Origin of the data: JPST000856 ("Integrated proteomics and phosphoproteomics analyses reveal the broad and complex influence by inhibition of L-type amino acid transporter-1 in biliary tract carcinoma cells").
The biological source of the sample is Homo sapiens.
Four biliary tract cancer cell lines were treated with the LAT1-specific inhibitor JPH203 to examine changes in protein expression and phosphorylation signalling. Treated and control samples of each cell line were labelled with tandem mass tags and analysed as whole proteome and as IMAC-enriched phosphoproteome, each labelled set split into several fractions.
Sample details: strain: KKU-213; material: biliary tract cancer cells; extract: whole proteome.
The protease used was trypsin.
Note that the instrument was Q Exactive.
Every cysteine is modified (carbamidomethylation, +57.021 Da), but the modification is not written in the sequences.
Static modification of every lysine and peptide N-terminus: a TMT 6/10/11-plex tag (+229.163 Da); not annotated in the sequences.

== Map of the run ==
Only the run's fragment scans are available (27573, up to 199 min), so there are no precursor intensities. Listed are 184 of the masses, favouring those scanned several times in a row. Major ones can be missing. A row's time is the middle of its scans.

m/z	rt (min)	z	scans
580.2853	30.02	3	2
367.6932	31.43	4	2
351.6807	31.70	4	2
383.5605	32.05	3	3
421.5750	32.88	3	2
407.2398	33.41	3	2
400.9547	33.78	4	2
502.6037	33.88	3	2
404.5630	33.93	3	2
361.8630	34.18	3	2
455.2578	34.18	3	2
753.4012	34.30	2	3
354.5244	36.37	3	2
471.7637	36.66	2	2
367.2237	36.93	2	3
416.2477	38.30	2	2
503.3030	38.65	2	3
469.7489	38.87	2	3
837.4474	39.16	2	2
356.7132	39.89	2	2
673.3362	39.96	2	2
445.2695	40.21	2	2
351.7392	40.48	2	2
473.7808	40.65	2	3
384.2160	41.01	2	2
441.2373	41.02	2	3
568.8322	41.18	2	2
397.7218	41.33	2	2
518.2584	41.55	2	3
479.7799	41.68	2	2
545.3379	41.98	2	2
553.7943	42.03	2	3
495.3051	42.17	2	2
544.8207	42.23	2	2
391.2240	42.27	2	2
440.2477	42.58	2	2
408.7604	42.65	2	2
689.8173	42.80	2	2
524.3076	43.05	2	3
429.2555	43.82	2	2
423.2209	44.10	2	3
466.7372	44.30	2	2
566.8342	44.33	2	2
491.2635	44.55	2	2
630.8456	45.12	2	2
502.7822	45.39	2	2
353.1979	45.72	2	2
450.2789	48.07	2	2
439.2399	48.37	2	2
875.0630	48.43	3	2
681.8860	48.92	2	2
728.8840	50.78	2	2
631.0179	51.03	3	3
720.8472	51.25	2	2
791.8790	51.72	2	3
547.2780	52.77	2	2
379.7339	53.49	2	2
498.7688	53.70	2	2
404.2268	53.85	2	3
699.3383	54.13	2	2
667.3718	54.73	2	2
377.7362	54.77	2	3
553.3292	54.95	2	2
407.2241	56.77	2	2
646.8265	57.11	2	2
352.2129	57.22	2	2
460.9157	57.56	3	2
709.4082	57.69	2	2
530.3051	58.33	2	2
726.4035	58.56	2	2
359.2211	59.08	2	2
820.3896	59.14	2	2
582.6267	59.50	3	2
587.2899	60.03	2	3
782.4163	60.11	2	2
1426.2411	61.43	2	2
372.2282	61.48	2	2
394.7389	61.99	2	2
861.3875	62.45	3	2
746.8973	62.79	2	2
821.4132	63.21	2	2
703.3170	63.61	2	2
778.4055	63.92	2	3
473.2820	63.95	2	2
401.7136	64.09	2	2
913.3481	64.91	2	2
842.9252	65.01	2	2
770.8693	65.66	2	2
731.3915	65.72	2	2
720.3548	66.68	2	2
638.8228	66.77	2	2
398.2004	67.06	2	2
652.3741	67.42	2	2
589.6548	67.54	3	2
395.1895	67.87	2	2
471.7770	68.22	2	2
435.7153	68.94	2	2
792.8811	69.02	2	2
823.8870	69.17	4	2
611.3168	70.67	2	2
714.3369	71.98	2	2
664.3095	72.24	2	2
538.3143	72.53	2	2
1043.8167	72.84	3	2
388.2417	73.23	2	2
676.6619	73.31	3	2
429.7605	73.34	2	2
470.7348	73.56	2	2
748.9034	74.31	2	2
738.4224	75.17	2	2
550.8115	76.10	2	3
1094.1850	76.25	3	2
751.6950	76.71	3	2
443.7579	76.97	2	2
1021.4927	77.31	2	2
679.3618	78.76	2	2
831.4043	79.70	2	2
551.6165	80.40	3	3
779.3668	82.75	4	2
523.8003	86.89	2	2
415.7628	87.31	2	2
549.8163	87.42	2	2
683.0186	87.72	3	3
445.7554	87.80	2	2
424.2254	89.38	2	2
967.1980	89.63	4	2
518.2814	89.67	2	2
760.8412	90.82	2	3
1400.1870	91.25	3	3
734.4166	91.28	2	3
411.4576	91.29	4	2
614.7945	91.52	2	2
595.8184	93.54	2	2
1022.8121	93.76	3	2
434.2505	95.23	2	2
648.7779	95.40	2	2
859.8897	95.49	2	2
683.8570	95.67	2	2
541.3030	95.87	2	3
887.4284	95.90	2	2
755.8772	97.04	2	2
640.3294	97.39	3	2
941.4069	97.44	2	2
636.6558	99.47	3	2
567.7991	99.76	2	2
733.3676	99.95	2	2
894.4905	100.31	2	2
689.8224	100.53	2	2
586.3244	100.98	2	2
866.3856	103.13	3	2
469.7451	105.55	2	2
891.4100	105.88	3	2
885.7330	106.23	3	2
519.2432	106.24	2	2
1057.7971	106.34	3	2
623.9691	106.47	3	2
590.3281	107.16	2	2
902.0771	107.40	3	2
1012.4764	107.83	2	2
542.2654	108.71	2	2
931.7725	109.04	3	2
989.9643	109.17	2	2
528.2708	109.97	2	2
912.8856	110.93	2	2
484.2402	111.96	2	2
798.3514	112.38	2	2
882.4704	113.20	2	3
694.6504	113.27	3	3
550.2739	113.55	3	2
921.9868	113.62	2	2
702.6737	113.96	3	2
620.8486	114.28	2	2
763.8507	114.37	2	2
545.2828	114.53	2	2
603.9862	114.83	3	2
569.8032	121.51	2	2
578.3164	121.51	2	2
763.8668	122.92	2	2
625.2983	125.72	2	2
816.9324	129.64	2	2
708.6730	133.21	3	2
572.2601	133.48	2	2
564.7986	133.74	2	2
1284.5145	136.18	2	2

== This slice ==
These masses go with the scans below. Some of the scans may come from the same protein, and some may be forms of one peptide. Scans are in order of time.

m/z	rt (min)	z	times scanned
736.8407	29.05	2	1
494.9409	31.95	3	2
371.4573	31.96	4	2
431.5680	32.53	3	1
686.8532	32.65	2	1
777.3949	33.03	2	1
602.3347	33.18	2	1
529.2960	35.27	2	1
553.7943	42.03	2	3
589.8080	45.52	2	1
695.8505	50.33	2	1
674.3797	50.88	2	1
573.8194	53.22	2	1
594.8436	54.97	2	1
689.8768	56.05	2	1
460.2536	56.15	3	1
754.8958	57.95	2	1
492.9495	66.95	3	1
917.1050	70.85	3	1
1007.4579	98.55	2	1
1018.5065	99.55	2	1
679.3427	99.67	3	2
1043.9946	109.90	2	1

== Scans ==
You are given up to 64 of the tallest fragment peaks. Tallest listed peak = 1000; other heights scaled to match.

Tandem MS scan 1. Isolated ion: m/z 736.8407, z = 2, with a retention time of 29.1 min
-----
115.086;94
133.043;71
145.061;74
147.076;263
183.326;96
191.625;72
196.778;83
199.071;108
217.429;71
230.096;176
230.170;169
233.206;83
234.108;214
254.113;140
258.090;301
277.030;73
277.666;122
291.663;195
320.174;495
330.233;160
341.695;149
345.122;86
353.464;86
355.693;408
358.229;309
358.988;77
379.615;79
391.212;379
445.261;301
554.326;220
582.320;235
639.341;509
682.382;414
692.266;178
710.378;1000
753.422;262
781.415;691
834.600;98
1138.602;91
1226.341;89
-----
Assigned peaks: y1 +Q (147.08); y2 +S (234.11); y7 (692.27); b1 +Q (358.23); b2 +S (445.26); b3 +H (582.32); b4 +G (639.34); b5 +A (710.38); b6 +A (781.42); b6++ (391.21); a1 (330.23); a3 (554.33); a5 (682.38); a6 (753.42); internal SG (145.06); internal PC-CO (230.10); internal PC (258.09); internal PCS (345.12); immonium C(cam) (133.04); cleaved tag (230.17)
Assignment: QSHGAAPCSGGSQ, 99%

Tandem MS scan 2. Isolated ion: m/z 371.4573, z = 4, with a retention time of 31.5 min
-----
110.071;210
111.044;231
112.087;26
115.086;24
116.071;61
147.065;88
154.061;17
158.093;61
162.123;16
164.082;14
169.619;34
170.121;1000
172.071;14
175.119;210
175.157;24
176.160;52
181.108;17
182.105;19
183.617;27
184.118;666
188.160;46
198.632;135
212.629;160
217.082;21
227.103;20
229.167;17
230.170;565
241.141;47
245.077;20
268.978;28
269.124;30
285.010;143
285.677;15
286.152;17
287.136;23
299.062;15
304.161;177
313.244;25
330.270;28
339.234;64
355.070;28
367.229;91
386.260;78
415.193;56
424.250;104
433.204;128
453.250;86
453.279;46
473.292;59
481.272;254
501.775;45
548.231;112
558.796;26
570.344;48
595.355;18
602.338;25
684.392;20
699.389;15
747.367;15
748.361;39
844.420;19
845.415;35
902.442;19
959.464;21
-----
Assigned peaks: y1 +R (175.12); y2 +E (304.16); y3 +E (433.20); y4 +D (548.23); y5++ +K (453.25); y6++ +P (501.78); y8++ +GG (558.80); b1 +H (367.23); b1++ (184.12); b2 +G (424.25); b2++ (212.63); b3 +G (481.27); b3++ (241.14); y1-NH3 (158.09); y2-H2O (286.15); y2-NH3 (287.14); y3-H2O (415.19); a1 (339.23); a3 (453.28); internal DE-CO (217.08); internal DE (245.08); internal KD (473.29); internal PKD (570.34); internal KDE (602.34); internal PKDE (699.39); immonium H (110.07); immonium R-NH3 (112.09); cleaved tag (230.17)
Assignment: HGGPKDEER, 99%

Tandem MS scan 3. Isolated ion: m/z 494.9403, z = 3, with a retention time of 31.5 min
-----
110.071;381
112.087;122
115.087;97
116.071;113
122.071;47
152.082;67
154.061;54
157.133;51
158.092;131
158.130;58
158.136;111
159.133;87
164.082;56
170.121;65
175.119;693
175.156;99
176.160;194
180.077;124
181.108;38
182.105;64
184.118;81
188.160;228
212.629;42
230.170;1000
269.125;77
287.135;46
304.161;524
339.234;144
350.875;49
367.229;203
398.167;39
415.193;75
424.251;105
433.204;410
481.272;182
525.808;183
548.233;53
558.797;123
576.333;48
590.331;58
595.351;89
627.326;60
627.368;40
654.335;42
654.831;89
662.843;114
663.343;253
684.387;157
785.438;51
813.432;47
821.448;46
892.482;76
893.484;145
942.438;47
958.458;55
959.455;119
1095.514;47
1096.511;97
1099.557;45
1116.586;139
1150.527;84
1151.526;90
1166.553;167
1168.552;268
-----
The same neutral mass as scan 2, at another charge and at about the same time. The peaks in common include that scan's b2, b2++, b3, y1, y2, y3, y4 and y8++.
Assigned peaks: y1 +R (175.12); y2 +E (304.16); y3 +E (433.20); y4 +D (548.23); y8 (1116.59); y8++ (558.80); b1 +H (367.23); b1++ (184.12); b2 +G (424.25); b2++ (212.63); b3 +G (481.27); b6++ +PKD (525.81); b7++ +E (590.33); y1-NH3 (158.09); y2-NH3 (287.14); y3-H2O (415.19); y8-NH3 (1099.56); a1 (339.23); internal GPKD (627.37); immonium H (110.07); immonium R-NH3 (112.09); cleaved tag (230.17)
Assignment: HGGPKDEER, 99%

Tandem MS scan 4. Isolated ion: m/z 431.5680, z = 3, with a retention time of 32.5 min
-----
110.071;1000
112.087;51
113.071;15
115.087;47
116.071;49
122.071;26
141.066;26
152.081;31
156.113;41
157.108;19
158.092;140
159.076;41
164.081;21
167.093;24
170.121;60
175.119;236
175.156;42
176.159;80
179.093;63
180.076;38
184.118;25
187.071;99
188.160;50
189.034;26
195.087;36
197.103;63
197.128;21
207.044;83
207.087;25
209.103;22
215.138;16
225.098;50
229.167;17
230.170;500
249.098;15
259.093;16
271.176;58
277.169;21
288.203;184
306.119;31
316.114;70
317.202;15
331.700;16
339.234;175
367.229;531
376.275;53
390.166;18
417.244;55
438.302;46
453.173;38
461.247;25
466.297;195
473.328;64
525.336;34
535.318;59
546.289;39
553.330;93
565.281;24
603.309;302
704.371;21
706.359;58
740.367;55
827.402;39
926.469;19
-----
Assigned peaks: y1 +R (175.12); y2 +L (288.20); y3 +E (417.24); y4 +E (546.29); y5 +G (603.31); y6 +H (740.37); y7 +S (827.40); y8 +V (926.47); b1 +H (367.23); b1++ (184.12); b2 +V (466.30); b3 +S (553.33); b3++ (277.17); y1-H2O (157.11); y1-NH3 (158.09); y2-NH3 (271.18); b3-H2O (535.32); a1 (339.23); a2 (438.30); a3 (525.34); internal GE-CO (159.08); internal HG-CO (167.09); internal GE (187.07); internal HG (195.09); internal SH-CO (197.10); internal SH-H2O (207.09); internal SH (225.10); internal EE (259.09); internal GEE (316.11); internal HGEE (453.17); immonium H (110.07); immonium R-NH3 (112.09); cleaved tag (230.17)
Assignment: HVSHGEELR, 99%

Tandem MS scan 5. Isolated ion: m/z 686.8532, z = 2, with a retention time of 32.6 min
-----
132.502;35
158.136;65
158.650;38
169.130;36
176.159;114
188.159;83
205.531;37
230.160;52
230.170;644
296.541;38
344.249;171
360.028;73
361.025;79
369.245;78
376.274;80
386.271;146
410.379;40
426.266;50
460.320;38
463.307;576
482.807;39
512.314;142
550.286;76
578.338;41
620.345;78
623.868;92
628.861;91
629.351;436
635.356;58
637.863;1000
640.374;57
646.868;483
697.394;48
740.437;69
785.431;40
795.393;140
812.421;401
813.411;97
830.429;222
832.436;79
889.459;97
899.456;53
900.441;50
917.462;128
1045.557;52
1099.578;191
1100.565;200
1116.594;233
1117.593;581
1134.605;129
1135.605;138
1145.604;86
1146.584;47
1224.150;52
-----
Assigned peaks: y1 +K (376.27); y2 +S (463.31); y3 +D (578.34); y4 +G (635.36); b1 +R (386.27); y6-H3PO4 (832.44); y7-H3PO4 (889.46); b2-NH3 (426.27); b3-H3PO4 (512.31); b4-H3PO4 (640.37); b5-H3PO4 (697.39); b6-H3PO4 (812.42); b7-H3PO4 (899.46); p-H3PO4++ (637.86); cleaved tag (230.17)
Assignment: RGS[Phospho]QGDSK, 99%

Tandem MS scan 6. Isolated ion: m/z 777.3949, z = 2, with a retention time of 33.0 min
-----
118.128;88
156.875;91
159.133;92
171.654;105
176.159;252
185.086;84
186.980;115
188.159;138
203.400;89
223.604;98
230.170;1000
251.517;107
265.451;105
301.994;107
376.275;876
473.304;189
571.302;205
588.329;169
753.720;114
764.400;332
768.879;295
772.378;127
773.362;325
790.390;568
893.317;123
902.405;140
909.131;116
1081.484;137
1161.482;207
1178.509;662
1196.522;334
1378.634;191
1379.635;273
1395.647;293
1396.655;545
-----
Assigned peaks: y1 +K (376.28); y5 (764.40); y8 +DSD (1081.48); b2 +SR (473.30); b3 +D (588.33); b5 +SD (790.39); b9 (1178.51); b3-NH3 (571.30); b5-H2O (772.38); b5-NH3 (773.36); b6-NH3 (902.41); b9-NH3 (1161.48); p-NH3++ (768.88); cleaved tag (230.17)
Assignment: SRDSDESGDK, 90%

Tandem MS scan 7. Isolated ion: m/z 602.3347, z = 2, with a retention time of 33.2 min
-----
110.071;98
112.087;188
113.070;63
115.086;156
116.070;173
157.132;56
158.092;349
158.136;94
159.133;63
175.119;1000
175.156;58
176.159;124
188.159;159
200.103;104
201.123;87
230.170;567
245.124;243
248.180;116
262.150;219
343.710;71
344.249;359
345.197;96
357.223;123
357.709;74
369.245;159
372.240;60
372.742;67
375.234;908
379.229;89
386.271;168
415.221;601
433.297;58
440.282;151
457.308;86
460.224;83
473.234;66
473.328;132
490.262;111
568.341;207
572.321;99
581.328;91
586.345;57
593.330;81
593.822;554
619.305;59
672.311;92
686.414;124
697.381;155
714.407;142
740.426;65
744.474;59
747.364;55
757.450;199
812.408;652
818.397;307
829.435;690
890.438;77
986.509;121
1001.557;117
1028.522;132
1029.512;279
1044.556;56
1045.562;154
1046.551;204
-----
Assigned peaks: y1 +R (175.12); y2 +S (262.15); y3 +I (375.23); y4 +D (490.26); y5 +E (619.31); y6 +Q (747.36); y7 +A (818.40); b1 +R (386.27); b2 +A (457.31); b4 +QE (714.41); b4++ (357.71); b5 +D (829.44); b5++ (415.22); y1-NH3 (158.09); y2-NH3 (245.12); y3-H2O (357.22); y4-NH3 (473.23); b2-NH3 (440.28); b3-NH3 (568.34); b4-NH3 (697.38); b5-NH3 (812.41); a4 (686.41); p-H2O++ (593.33); p-NH3++ (593.82); internal AQ (200.10); internal IS (201.12); immonium R-NH3 (112.09); cleaved tag (230.17)
Assignment: RAQEDISR, 99%

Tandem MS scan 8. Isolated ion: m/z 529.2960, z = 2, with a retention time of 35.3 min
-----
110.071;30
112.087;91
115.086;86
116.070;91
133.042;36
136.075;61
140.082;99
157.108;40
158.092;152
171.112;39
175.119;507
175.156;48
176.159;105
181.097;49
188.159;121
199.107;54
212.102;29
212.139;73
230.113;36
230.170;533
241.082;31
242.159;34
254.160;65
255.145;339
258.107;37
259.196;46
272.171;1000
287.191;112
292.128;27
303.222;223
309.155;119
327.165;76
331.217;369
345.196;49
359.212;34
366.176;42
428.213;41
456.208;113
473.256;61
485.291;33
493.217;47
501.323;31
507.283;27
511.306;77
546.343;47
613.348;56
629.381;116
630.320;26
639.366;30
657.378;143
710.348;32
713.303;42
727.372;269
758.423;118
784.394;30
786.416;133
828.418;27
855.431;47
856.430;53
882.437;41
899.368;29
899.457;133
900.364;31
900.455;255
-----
Assigned peaks: y1 +R (175.12); y2 +P (272.17); y5 +TQE (630.32); y6 +P (727.37); b1 +T (331.22); b4 +PTQ (657.38); b5 +E (786.42); y1-H2O (157.11); y1-NH3 (158.09); y2-H2O (254.16); y2-NH3 (255.15); y6-NH3 (710.35); b3-H2O (511.31); b4-H2O (639.37); a1 (303.22); a3 (501.32); a4 (629.38); a5 (758.42); internal PT-CO (171.11); internal PT-H2O (181.10); internal PT (199.11); internal TQ-H2O (212.10); internal TQ (230.11); internal QE (258.11); internal PTQ-H2O (309.16); internal PTQ (327.17); internal PTQE (456.21); immonium R-NH3 (112.09); cleaved tag (230.17)
Assignment: TPTQEPR, 98%

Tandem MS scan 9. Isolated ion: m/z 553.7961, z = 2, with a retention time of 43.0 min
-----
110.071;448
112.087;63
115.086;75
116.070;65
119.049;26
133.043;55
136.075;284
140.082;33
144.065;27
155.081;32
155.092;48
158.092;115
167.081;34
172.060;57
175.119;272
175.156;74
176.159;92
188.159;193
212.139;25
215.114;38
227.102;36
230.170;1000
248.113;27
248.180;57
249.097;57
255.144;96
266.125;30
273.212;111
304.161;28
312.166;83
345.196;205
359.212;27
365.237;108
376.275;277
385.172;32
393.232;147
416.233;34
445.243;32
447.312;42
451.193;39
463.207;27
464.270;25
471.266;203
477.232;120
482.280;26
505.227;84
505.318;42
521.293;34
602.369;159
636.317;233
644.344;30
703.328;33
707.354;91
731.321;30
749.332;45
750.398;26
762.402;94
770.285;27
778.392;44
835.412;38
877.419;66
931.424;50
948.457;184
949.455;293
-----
Assigned peaks: y1 +R (175.12); y5 (471.27); b1 +Y (393.23); b2 +Q (521.29); b3 +D (636.32); b4 +A (707.35); b5 +A (778.39); b6 +G (835.41); y1-NH3 (158.09); y2-NH3 (255.14); y3-NH3 (312.17); a1 (365.24); a5 (750.40); immonium R-NH3 (112.09); immonium Y (136.08); cleaved tag (230.17)
Assignment: YQDAAGPR, 90%

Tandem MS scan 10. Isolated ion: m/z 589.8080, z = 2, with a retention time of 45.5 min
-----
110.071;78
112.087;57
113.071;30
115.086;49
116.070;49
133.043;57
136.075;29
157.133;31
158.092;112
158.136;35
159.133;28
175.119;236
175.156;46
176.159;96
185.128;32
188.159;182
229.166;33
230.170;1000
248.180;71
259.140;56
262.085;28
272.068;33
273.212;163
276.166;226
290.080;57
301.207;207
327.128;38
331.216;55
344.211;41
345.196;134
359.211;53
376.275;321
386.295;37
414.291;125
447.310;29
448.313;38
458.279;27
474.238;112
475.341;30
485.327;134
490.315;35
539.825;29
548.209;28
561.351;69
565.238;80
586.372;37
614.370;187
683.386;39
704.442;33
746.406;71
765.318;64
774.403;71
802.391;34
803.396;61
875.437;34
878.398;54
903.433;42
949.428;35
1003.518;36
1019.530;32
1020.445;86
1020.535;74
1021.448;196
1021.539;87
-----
Assigned peaks: y1 +R (175.12); y2 +T (276.17); y4 +CE (565.24); y6 +AE (765.32); y7 +I (878.40); b1 +A (301.21); b2 +I (414.29); b3 +A (485.33); b4 +E (614.37); b5 +C (774.40); y1-NH3 (158.09); y2-NH3 (259.14); y4-NH3 (548.21); a1 (273.21); a2 (386.30); a4 (586.37); a5 (746.41); immonium R-NH3 (112.09); immonium C(cam) (133.04); cleaved tag (230.17)
Assignment: AIAECETR, 99%

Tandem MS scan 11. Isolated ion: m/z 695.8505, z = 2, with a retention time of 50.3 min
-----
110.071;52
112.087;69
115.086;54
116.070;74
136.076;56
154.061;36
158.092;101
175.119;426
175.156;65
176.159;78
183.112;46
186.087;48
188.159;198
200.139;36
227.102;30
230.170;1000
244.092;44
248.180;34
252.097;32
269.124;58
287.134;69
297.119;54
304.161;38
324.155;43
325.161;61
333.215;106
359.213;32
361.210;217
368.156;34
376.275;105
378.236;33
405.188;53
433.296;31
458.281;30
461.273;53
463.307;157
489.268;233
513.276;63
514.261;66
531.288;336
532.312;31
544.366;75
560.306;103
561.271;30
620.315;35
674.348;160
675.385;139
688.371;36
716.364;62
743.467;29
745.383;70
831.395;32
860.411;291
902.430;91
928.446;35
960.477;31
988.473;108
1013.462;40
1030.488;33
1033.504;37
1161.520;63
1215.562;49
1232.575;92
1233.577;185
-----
Assigned peaks: y1 +R (175.12); y2 +E (304.16); y4 +QV (531.29); y7 +NAD (831.40); y8 +A (902.43); y9 +Q (1030.49); b1 +M (361.21); b2 +Q (489.27); b3 +A (560.31); b4 +N (674.35); b5 +A (745.38); b6 +D (860.41); b7 +Q (988.47); y1-NH3 (158.09); y2-NH3 (287.13); y4-H2O (513.28); y4-NH3 (514.26); y9-NH3 (1013.46); a1 (333.22); a2 (461.27); a3 (532.31); a7 (960.48); internal AN (186.09); internal DQ (244.09); immonium R-NH3 (112.09); cleaved tag (230.17)
Assignment: MQANADQVER, 99%

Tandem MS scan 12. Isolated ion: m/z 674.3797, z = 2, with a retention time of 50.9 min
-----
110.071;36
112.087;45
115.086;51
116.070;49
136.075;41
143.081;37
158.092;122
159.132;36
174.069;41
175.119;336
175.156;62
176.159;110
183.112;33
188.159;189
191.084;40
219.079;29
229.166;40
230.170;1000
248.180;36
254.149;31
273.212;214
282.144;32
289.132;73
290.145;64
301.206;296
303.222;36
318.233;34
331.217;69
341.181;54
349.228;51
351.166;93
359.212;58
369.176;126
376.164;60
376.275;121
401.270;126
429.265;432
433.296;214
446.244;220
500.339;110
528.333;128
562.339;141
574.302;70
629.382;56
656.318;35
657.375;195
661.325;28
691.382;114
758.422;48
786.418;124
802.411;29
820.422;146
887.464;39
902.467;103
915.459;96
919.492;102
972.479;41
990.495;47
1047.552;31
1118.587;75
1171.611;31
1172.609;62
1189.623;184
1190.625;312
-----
Assigned peaks: y1 +K (376.28); y2 +G (433.30); y3 +E (562.34); y4 +E (691.38); y5 +E (820.42); y6 +V (919.49); y7 +Q (1047.55); b1 +A (301.21); b2 +Q (429.27); b3 +V (528.33); b4 +E (657.38); b5 +E (786.42); b6 +E (915.46); b7 +G (972.48); y5-H2O (802.41); y6-NH3 (902.47); a1 (273.21); a2 (401.27); a3 (500.34); a4 (629.38); a5 (758.42); a6 (887.46); cleaved tag (230.17)
Assignment: AQVEEEGK, 99%

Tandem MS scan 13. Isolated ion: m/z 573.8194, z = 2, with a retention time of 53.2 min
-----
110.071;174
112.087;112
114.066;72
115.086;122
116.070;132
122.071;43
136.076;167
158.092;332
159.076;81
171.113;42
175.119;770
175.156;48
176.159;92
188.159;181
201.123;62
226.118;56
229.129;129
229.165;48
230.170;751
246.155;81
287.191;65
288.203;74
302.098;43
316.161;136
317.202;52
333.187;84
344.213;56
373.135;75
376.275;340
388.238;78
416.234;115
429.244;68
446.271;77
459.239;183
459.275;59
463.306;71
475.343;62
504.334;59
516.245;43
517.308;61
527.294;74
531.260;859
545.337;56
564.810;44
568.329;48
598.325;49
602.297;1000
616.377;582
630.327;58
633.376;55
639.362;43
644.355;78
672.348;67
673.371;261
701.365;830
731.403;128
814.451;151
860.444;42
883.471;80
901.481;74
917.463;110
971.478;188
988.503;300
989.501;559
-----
Assigned peaks: y1 +R (175.12); y2 +A (246.16); y3 +S (333.19); y4 +I (446.27); y5 +V (545.34); y6 +A (616.38); y7 +D (731.40); y8 +E (860.44); b1 +G (287.19); b2 +E (416.23); b3 +D (531.26); b4 +A (602.30); b5 +V (701.37); b6 +I (814.45); b7 +S (901.48); y1-NH3 (158.09); y2-NH3 (229.13); y3-NH3 (316.16); y4-NH3 (429.24); b7-H2O (883.47); a2 (388.24); a5 (673.37); p-H2O++ (564.81); internal SA (159.08); internal AV (171.11); internal IS (201.12); immonium R-NH3 (112.09); cleaved tag (230.17)
Assignment: GEDAVISAR, 99%

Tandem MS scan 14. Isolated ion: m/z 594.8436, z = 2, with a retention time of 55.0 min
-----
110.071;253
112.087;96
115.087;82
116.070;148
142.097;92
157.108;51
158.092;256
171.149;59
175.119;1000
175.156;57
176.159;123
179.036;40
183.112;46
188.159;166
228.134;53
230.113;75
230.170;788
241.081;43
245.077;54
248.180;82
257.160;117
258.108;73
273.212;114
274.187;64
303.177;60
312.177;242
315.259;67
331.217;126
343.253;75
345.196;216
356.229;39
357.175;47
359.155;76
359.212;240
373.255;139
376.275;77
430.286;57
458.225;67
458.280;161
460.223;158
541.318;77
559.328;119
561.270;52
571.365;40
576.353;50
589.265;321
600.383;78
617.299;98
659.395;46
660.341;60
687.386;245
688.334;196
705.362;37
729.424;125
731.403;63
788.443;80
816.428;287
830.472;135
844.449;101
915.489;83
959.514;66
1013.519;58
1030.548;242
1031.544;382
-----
Assigned peaks: y1 +R (175.12); y2 +V (274.19); y3 +V (373.26); y6 +TQE (731.40); y7 +V (830.47); b1 +E (359.21); b2 +V (458.28); b3 +T (559.33); b4 +Q (687.39); b5 +E (816.43); b6 +V (915.49); y1-H2O (157.11); y1-NH3 (158.09); y2-NH3 (257.16); y3-NH3 (356.23); b3-H2O (541.32); a1 (331.22); a2 (430.29); a4 (659.40); internal QEV (357.18); internal TQE (359.16); internal VTQE (458.23); immonium R-NH3 (112.09); cleaved tag (230.17)
Assignment: EVTQEVVR, 99%

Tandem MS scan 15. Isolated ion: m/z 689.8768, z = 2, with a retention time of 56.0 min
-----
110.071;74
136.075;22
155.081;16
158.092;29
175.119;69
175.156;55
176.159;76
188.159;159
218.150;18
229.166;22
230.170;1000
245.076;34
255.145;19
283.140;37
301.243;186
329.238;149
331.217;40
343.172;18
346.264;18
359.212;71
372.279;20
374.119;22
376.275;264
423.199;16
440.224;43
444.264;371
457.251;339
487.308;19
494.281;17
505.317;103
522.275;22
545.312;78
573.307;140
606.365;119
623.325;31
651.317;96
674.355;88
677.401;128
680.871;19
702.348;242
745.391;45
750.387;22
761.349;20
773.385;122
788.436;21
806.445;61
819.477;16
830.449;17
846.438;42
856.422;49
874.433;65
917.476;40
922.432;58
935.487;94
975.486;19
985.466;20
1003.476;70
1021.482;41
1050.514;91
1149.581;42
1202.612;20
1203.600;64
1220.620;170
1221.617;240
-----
Assigned peaks: y1 +K (376.28); y2 +E (505.32); y3 +T (606.37); y4 +A (677.40); y5 +E (806.45); y6 +E (935.49); y7 +D (1050.51); b1 +V (329.24); b2 +D (444.26); b3 +E (573.31); b4 +E (702.35); b5 +A (773.39); b6 +T (874.43); b7 +E (1003.48); y2-H2O (487.31); y5-H2O (788.44); y6-H2O (917.48); b6-H2O (856.42); b7-H2O (985.47); a1 (301.24); a3 (545.31); a4 (674.36); a5 (745.39); a6 (846.44); a7 (975.49); p-H2O++ (680.87); internal DE (245.08); internal DEE (374.12); cleaved tag (230.17)
Assignment: VDEEATEK, 99%

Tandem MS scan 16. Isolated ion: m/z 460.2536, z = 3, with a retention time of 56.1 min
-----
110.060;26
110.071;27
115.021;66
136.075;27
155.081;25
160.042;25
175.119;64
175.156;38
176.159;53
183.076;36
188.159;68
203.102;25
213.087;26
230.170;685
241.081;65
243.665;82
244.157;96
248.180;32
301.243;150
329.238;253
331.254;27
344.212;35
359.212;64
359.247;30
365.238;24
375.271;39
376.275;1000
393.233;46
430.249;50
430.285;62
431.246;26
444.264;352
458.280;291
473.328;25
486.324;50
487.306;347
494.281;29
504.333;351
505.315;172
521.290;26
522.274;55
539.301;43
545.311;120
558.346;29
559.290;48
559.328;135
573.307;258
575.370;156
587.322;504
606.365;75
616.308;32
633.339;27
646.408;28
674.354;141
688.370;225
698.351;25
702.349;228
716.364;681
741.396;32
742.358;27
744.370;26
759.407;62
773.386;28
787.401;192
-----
Same neutral mass as scan 15, at another charge and at about the same time. Recurring here: scan 15's b1, b2, b3, b4, b5, y1, y2 and y3.
Assigned peaks: y1 +K (376.28); y2 +E (505.32); y3 +T (606.37); b1 +V (329.24); b2 +D (444.26); b3 +E (573.31); b4 +E (702.35); b5 +A (773.39); y1-NH3 (359.25); y2-H2O (487.31); y2-H2O++ (244.16); a1 (301.24); a3 (545.31); a4 (674.35); cleaved tag (230.17)
Assignment: VDEEATEK, 99%

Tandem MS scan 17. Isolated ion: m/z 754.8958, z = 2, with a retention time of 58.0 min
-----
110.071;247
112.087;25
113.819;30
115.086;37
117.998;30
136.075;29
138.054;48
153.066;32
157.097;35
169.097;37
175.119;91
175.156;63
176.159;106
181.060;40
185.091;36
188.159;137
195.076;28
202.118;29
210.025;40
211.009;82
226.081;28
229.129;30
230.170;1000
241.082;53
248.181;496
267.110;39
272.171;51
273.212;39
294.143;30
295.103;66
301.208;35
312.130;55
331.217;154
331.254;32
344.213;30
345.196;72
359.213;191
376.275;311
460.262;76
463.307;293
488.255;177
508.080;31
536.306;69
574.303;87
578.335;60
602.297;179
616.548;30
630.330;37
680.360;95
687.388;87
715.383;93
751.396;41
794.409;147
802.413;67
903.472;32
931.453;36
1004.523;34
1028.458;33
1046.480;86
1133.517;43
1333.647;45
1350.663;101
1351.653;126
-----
Assigned peaks: y1 +K (376.28); y2 +S (463.31); y3 +D (578.34); y5 +SE (794.41); b1 +E (359.21); b2 +E (488.26); b3 +N (602.30); b4 +L (715.38); b5 +S (802.41); b6 +E (931.45); b7 +D (1046.48); b8 +S (1133.52); a1 (331.22); a2 (460.26); a3 (574.30); a4 (687.39); cleaved tag (230.17)
Assignment: EENLSEDSK, 99%

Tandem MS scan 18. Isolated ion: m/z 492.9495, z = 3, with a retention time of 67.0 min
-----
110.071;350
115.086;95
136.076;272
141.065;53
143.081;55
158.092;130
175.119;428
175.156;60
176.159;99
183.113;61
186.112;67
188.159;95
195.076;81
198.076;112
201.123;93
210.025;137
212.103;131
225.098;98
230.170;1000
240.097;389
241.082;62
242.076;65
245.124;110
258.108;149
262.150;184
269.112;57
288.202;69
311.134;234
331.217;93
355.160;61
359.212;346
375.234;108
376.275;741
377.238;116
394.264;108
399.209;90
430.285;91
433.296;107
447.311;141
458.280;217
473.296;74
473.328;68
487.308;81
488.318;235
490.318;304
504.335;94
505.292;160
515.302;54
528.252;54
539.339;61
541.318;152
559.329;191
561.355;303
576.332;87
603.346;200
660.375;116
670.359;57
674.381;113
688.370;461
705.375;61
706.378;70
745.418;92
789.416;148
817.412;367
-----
Assigned peaks: y1 +K (376.28); y2 +N (490.32); y3 +A (561.36); b1 +E (359.21); b2 +V (458.28); b3 +T (559.33); b4 +E (688.37); b5 +E (817.41); y2-NH3 (473.30); b3-H2O (541.32); b4-H2O (670.36); a1 (331.22); a2 (430.29); a4 (660.38); a5 (789.42); cleaved tag (230.17)
Assignment: EVTEEVANK, 99%

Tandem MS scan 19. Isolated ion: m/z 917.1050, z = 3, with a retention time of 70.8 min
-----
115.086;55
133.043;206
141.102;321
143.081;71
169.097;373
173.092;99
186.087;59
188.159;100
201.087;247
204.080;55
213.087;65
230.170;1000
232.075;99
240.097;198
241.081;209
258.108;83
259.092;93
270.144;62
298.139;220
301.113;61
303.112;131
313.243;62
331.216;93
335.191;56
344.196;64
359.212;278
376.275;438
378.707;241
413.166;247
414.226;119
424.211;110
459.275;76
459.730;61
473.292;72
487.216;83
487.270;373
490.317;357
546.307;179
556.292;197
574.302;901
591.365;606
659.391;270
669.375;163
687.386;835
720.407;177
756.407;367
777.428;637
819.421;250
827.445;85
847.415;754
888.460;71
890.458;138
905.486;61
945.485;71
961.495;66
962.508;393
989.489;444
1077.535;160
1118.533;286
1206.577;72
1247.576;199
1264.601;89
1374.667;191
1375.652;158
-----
Assigned peaks: y1 +K (376.28); y2 +N (490.32); y3 +T (591.37); y4 +E (720.41); y5 +G (777.43); y6 +Q (905.49); y7 +G (962.51); y8 +D (1077.54); y9 +E (1206.58); y11 +PA (1374.67); b1 +E (359.21); b2 +Q (487.27); b3 +S (574.30); b4 +I (687.39); b5 +C (847.42); b7 +AA (989.49); b8 +E (1118.53); b9 +E (1247.58); y2-NH3 (473.29); y6-NH3 (888.46); y7-NH3 (945.49); b3-H2O (556.29); b4-H2O (669.38); a1 (331.22); a2 (459.28); a3 (546.31); a4 (659.39); a5 (819.42); a7 (961.50); internal AA-CO (115.09); internal PA-CO (141.10); internal AA (143.08); internal PA (169.10); internal AE-CO (173.09); internal GQ (186.09); internal AE (201.09); internal CA-CO (204.08); internal CA (232.08); internal EQ-H2O (240.10); internal EE-H2O (241.08); internal EQ (258.11); internal EE (259.09); internal PAE (298.14); internal DGQ (301.11); internal CAA (303.11); internal PAED (413.17); immonium C(cam) (133.04); cleaved tag (230.17)
Assignment: EQSICAAEEQPAEDGQGETNK, 99%

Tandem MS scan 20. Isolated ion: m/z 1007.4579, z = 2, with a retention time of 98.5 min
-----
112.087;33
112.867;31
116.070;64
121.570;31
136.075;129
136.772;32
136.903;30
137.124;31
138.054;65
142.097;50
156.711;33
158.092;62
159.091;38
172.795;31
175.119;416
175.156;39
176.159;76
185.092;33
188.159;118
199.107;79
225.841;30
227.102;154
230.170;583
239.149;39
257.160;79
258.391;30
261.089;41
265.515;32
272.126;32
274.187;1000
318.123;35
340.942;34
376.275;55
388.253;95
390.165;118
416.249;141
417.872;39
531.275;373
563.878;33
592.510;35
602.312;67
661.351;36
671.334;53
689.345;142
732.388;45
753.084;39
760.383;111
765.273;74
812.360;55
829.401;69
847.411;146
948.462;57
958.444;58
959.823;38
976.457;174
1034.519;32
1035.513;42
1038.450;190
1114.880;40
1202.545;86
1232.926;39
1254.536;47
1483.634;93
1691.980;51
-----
Assigned peaks: y1 +R (175.12); y2 +V (274.19); y6 (812.36); y8 +PE (1038.45); y10 +SE (1254.54); y13 +ASA (1483.63); b1 +W (416.25); b2 +D (531.28); b3 +A (602.31); b4 +S (689.35); b5 +A (760.38); b6 +S (847.41); b7 +E (976.46); b9 +PE (1202.55); y1-NH3 (158.09); y2-NH3 (257.16); b4-H2O (671.33); b6-H2O (829.40); b7-H2O (958.44); a1 (388.25); a4 (661.35); a5 (732.39); a7 (948.46); internal EP-CO (199.11); internal EP (227.10); internal ME (261.09); internal PEY (390.17); internal PEYMED (765.27); immonium R-NH3 (112.09); immonium Y (136.08); immonium W (159.09); cleaved tag (230.17)
Assignment: WDASASEPEYMEDVR, 99%

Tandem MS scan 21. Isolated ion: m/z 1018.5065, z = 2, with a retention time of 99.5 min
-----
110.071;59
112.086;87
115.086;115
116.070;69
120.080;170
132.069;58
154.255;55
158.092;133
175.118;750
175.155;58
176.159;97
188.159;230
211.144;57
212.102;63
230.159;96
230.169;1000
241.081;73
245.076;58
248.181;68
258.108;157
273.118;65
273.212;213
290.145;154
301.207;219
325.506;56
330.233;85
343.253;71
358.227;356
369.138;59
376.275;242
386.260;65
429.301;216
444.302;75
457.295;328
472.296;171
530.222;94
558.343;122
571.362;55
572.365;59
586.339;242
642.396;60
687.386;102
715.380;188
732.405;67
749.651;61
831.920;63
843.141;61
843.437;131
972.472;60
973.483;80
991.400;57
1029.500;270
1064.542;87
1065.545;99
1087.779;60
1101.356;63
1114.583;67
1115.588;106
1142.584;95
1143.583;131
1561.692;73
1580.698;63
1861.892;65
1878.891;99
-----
Assigned peaks: y1 +R (175.12); y2 +D (290.15); y9 (1064.54); b1 +A (301.21); b2 +G (358.23); b3 +V (457.30); b4 +E (586.34); b5 +E (715.38); b6 +Q (843.44); b7 +E (972.47); b8 +G (1029.50); b9 +L (1142.58); b15 (1861.89); y1-NH3 (158.09); y2-NH3 (273.12); y4-NH3 (530.22); a1 (273.21); a2 (330.23); a3 (429.30); a4 (558.34); a5 (687.39); a9 (1114.58); internal ED (245.08); internal EQ (258.11); immonium R-NH3 (112.09); immonium F (120.08); cleaved tag (230.17); y9 M+1 (1065.55); b9 M+1 (1143.58)
Assignment: AGVEEQEGLLSFQEDR, 99%

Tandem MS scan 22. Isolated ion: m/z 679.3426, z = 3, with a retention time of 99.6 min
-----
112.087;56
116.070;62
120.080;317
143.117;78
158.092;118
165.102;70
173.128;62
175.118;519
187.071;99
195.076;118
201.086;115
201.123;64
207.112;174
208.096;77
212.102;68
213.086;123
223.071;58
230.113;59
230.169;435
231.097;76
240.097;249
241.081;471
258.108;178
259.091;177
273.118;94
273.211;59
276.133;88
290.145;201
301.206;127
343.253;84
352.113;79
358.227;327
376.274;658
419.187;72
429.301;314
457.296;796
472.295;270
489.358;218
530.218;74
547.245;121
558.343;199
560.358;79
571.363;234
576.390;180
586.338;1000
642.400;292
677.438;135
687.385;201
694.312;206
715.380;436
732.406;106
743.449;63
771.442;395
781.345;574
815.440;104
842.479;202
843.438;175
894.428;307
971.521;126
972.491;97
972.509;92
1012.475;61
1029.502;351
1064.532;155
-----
The same neutral mass as scan 21, at another charge and at about the same time. Recurring here: scan 21's b3, b4, b5, b6, b8, y1, y2 and y9.
Assigned peaks: y1 +R (175.12); y2 +D (290.15); y3 +E (419.19); y4 +Q (547.25); y5 +F (694.31); y6 +S (781.35); y7 +L (894.43); y9 +GL (1064.53); b1 +A (301.21); b2 +G (358.23); b3 +V (457.30); b4 +E (586.34); b5 +E (715.38); b6 +Q (843.44); b8 +EG (1029.50); y1-NH3 (158.09); y2-NH3 (273.12); y4-NH3 (530.22); b8-NH3 (1012.48); a1 (273.21); a3 (429.30); a4 (558.34); a5 (687.39); a6 (815.44); internal LS-CO (173.13); internal EG (187.07); internal LS (201.12); internal EQ-CO (230.11); internal EE-CO (231.10); internal EQ-H2O (240.10); internal EE-H2O (241.08); internal EQ (258.11); internal EE (259.09); internal FQ (276.13); immonium R-NH3 (112.09); immonium F (120.08); cleaved tag (230.17)
Assignment: AGVEEQEGLLSFQEDR, 99%

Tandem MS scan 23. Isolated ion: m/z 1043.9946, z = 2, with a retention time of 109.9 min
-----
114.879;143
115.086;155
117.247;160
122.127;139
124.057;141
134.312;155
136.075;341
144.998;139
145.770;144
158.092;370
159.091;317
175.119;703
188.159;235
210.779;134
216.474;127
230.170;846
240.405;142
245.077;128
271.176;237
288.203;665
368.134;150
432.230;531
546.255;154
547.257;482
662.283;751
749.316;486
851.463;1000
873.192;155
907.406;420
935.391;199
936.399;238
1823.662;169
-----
Assigned peaks: y1 +R (175.12); y2 +L (288.20); y7 (851.46); b2 +SD (432.23); b3 +D (547.26); b4 +D (662.28); b5 +S (749.32); b6 +W (935.39); y1-NH3 (158.09); y2-NH3 (271.18); a6 (907.41); immonium Y (136.08); immonium W (159.09); cleaved tag (230.17)
Assignment: SDDDSWVSN[Deamidated]GTYLELR, 90%

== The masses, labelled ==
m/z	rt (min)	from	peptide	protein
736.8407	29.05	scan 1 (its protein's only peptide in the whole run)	QSHGAAPCSGGSQ	S100A7A (or a close relative) (rests on one peptide)
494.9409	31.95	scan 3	HGGPKDEER	SOD1
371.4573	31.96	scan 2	HGGPKDEER	SOD1
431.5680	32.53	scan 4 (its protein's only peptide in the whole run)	HVSHGEELR	PODXL2 (rests on one peptide)
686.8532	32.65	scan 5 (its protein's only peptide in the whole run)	RGS[Phospho]QGDSK	PDLIM5 (rests on one peptide)
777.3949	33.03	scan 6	SRDSDESGDK	TOR1AIP1
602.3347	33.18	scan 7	RAQEDISR	RNF40 (or a close relative)
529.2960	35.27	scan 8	TPTQEPR	PNPLA6
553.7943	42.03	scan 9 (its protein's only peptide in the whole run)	YQDAAGPR	SCAND1 (rests on one peptide)
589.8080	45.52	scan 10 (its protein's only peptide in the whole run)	AIAECETR	SIRT5 (rests on one peptide)
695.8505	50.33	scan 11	MQANADQVER	EVPL
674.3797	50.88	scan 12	AQVEEEGK	EVPL
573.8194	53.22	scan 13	GEDAVISAR	EVPL
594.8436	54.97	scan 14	EVTQEVVR	EVPL
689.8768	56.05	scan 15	VDEEATEK	BAZ1B
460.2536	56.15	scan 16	VDEEATEK	BAZ1B
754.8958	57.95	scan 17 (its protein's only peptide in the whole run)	EENLSEDSK	SCML2 (rests on one peptide)
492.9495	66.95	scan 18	EVTEEVANK	MFN1
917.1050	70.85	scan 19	EQSICAAEEQPAEDGQGETNK	SEC63
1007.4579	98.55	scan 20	WDASASEPEYMEDVR	MFN1
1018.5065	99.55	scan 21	AGVEEQEGLLSFQEDR	EVPL
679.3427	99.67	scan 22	AGVEEQEGLLSFQEDR	EVPL
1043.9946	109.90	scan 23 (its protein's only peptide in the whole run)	SDDDSWVSN[Deamidated]GTYLELR	OSBPL3 (rests on one peptide)

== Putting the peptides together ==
- Scans 11, 12, 13, 14, 21 and 22: 5 peptides of Envoplakin (EVPL, Q92817). These scans cover residues 46-55, 977-984, 1044-1052, 1252-1259 and 1414-1429 of its 2033 residues.
- Scans 18 and 20: 2 peptides of Mitofusin-1 (MFN1, Q8IWA4). These scans cover residues 239-253 and 400-408 of its 741 residues.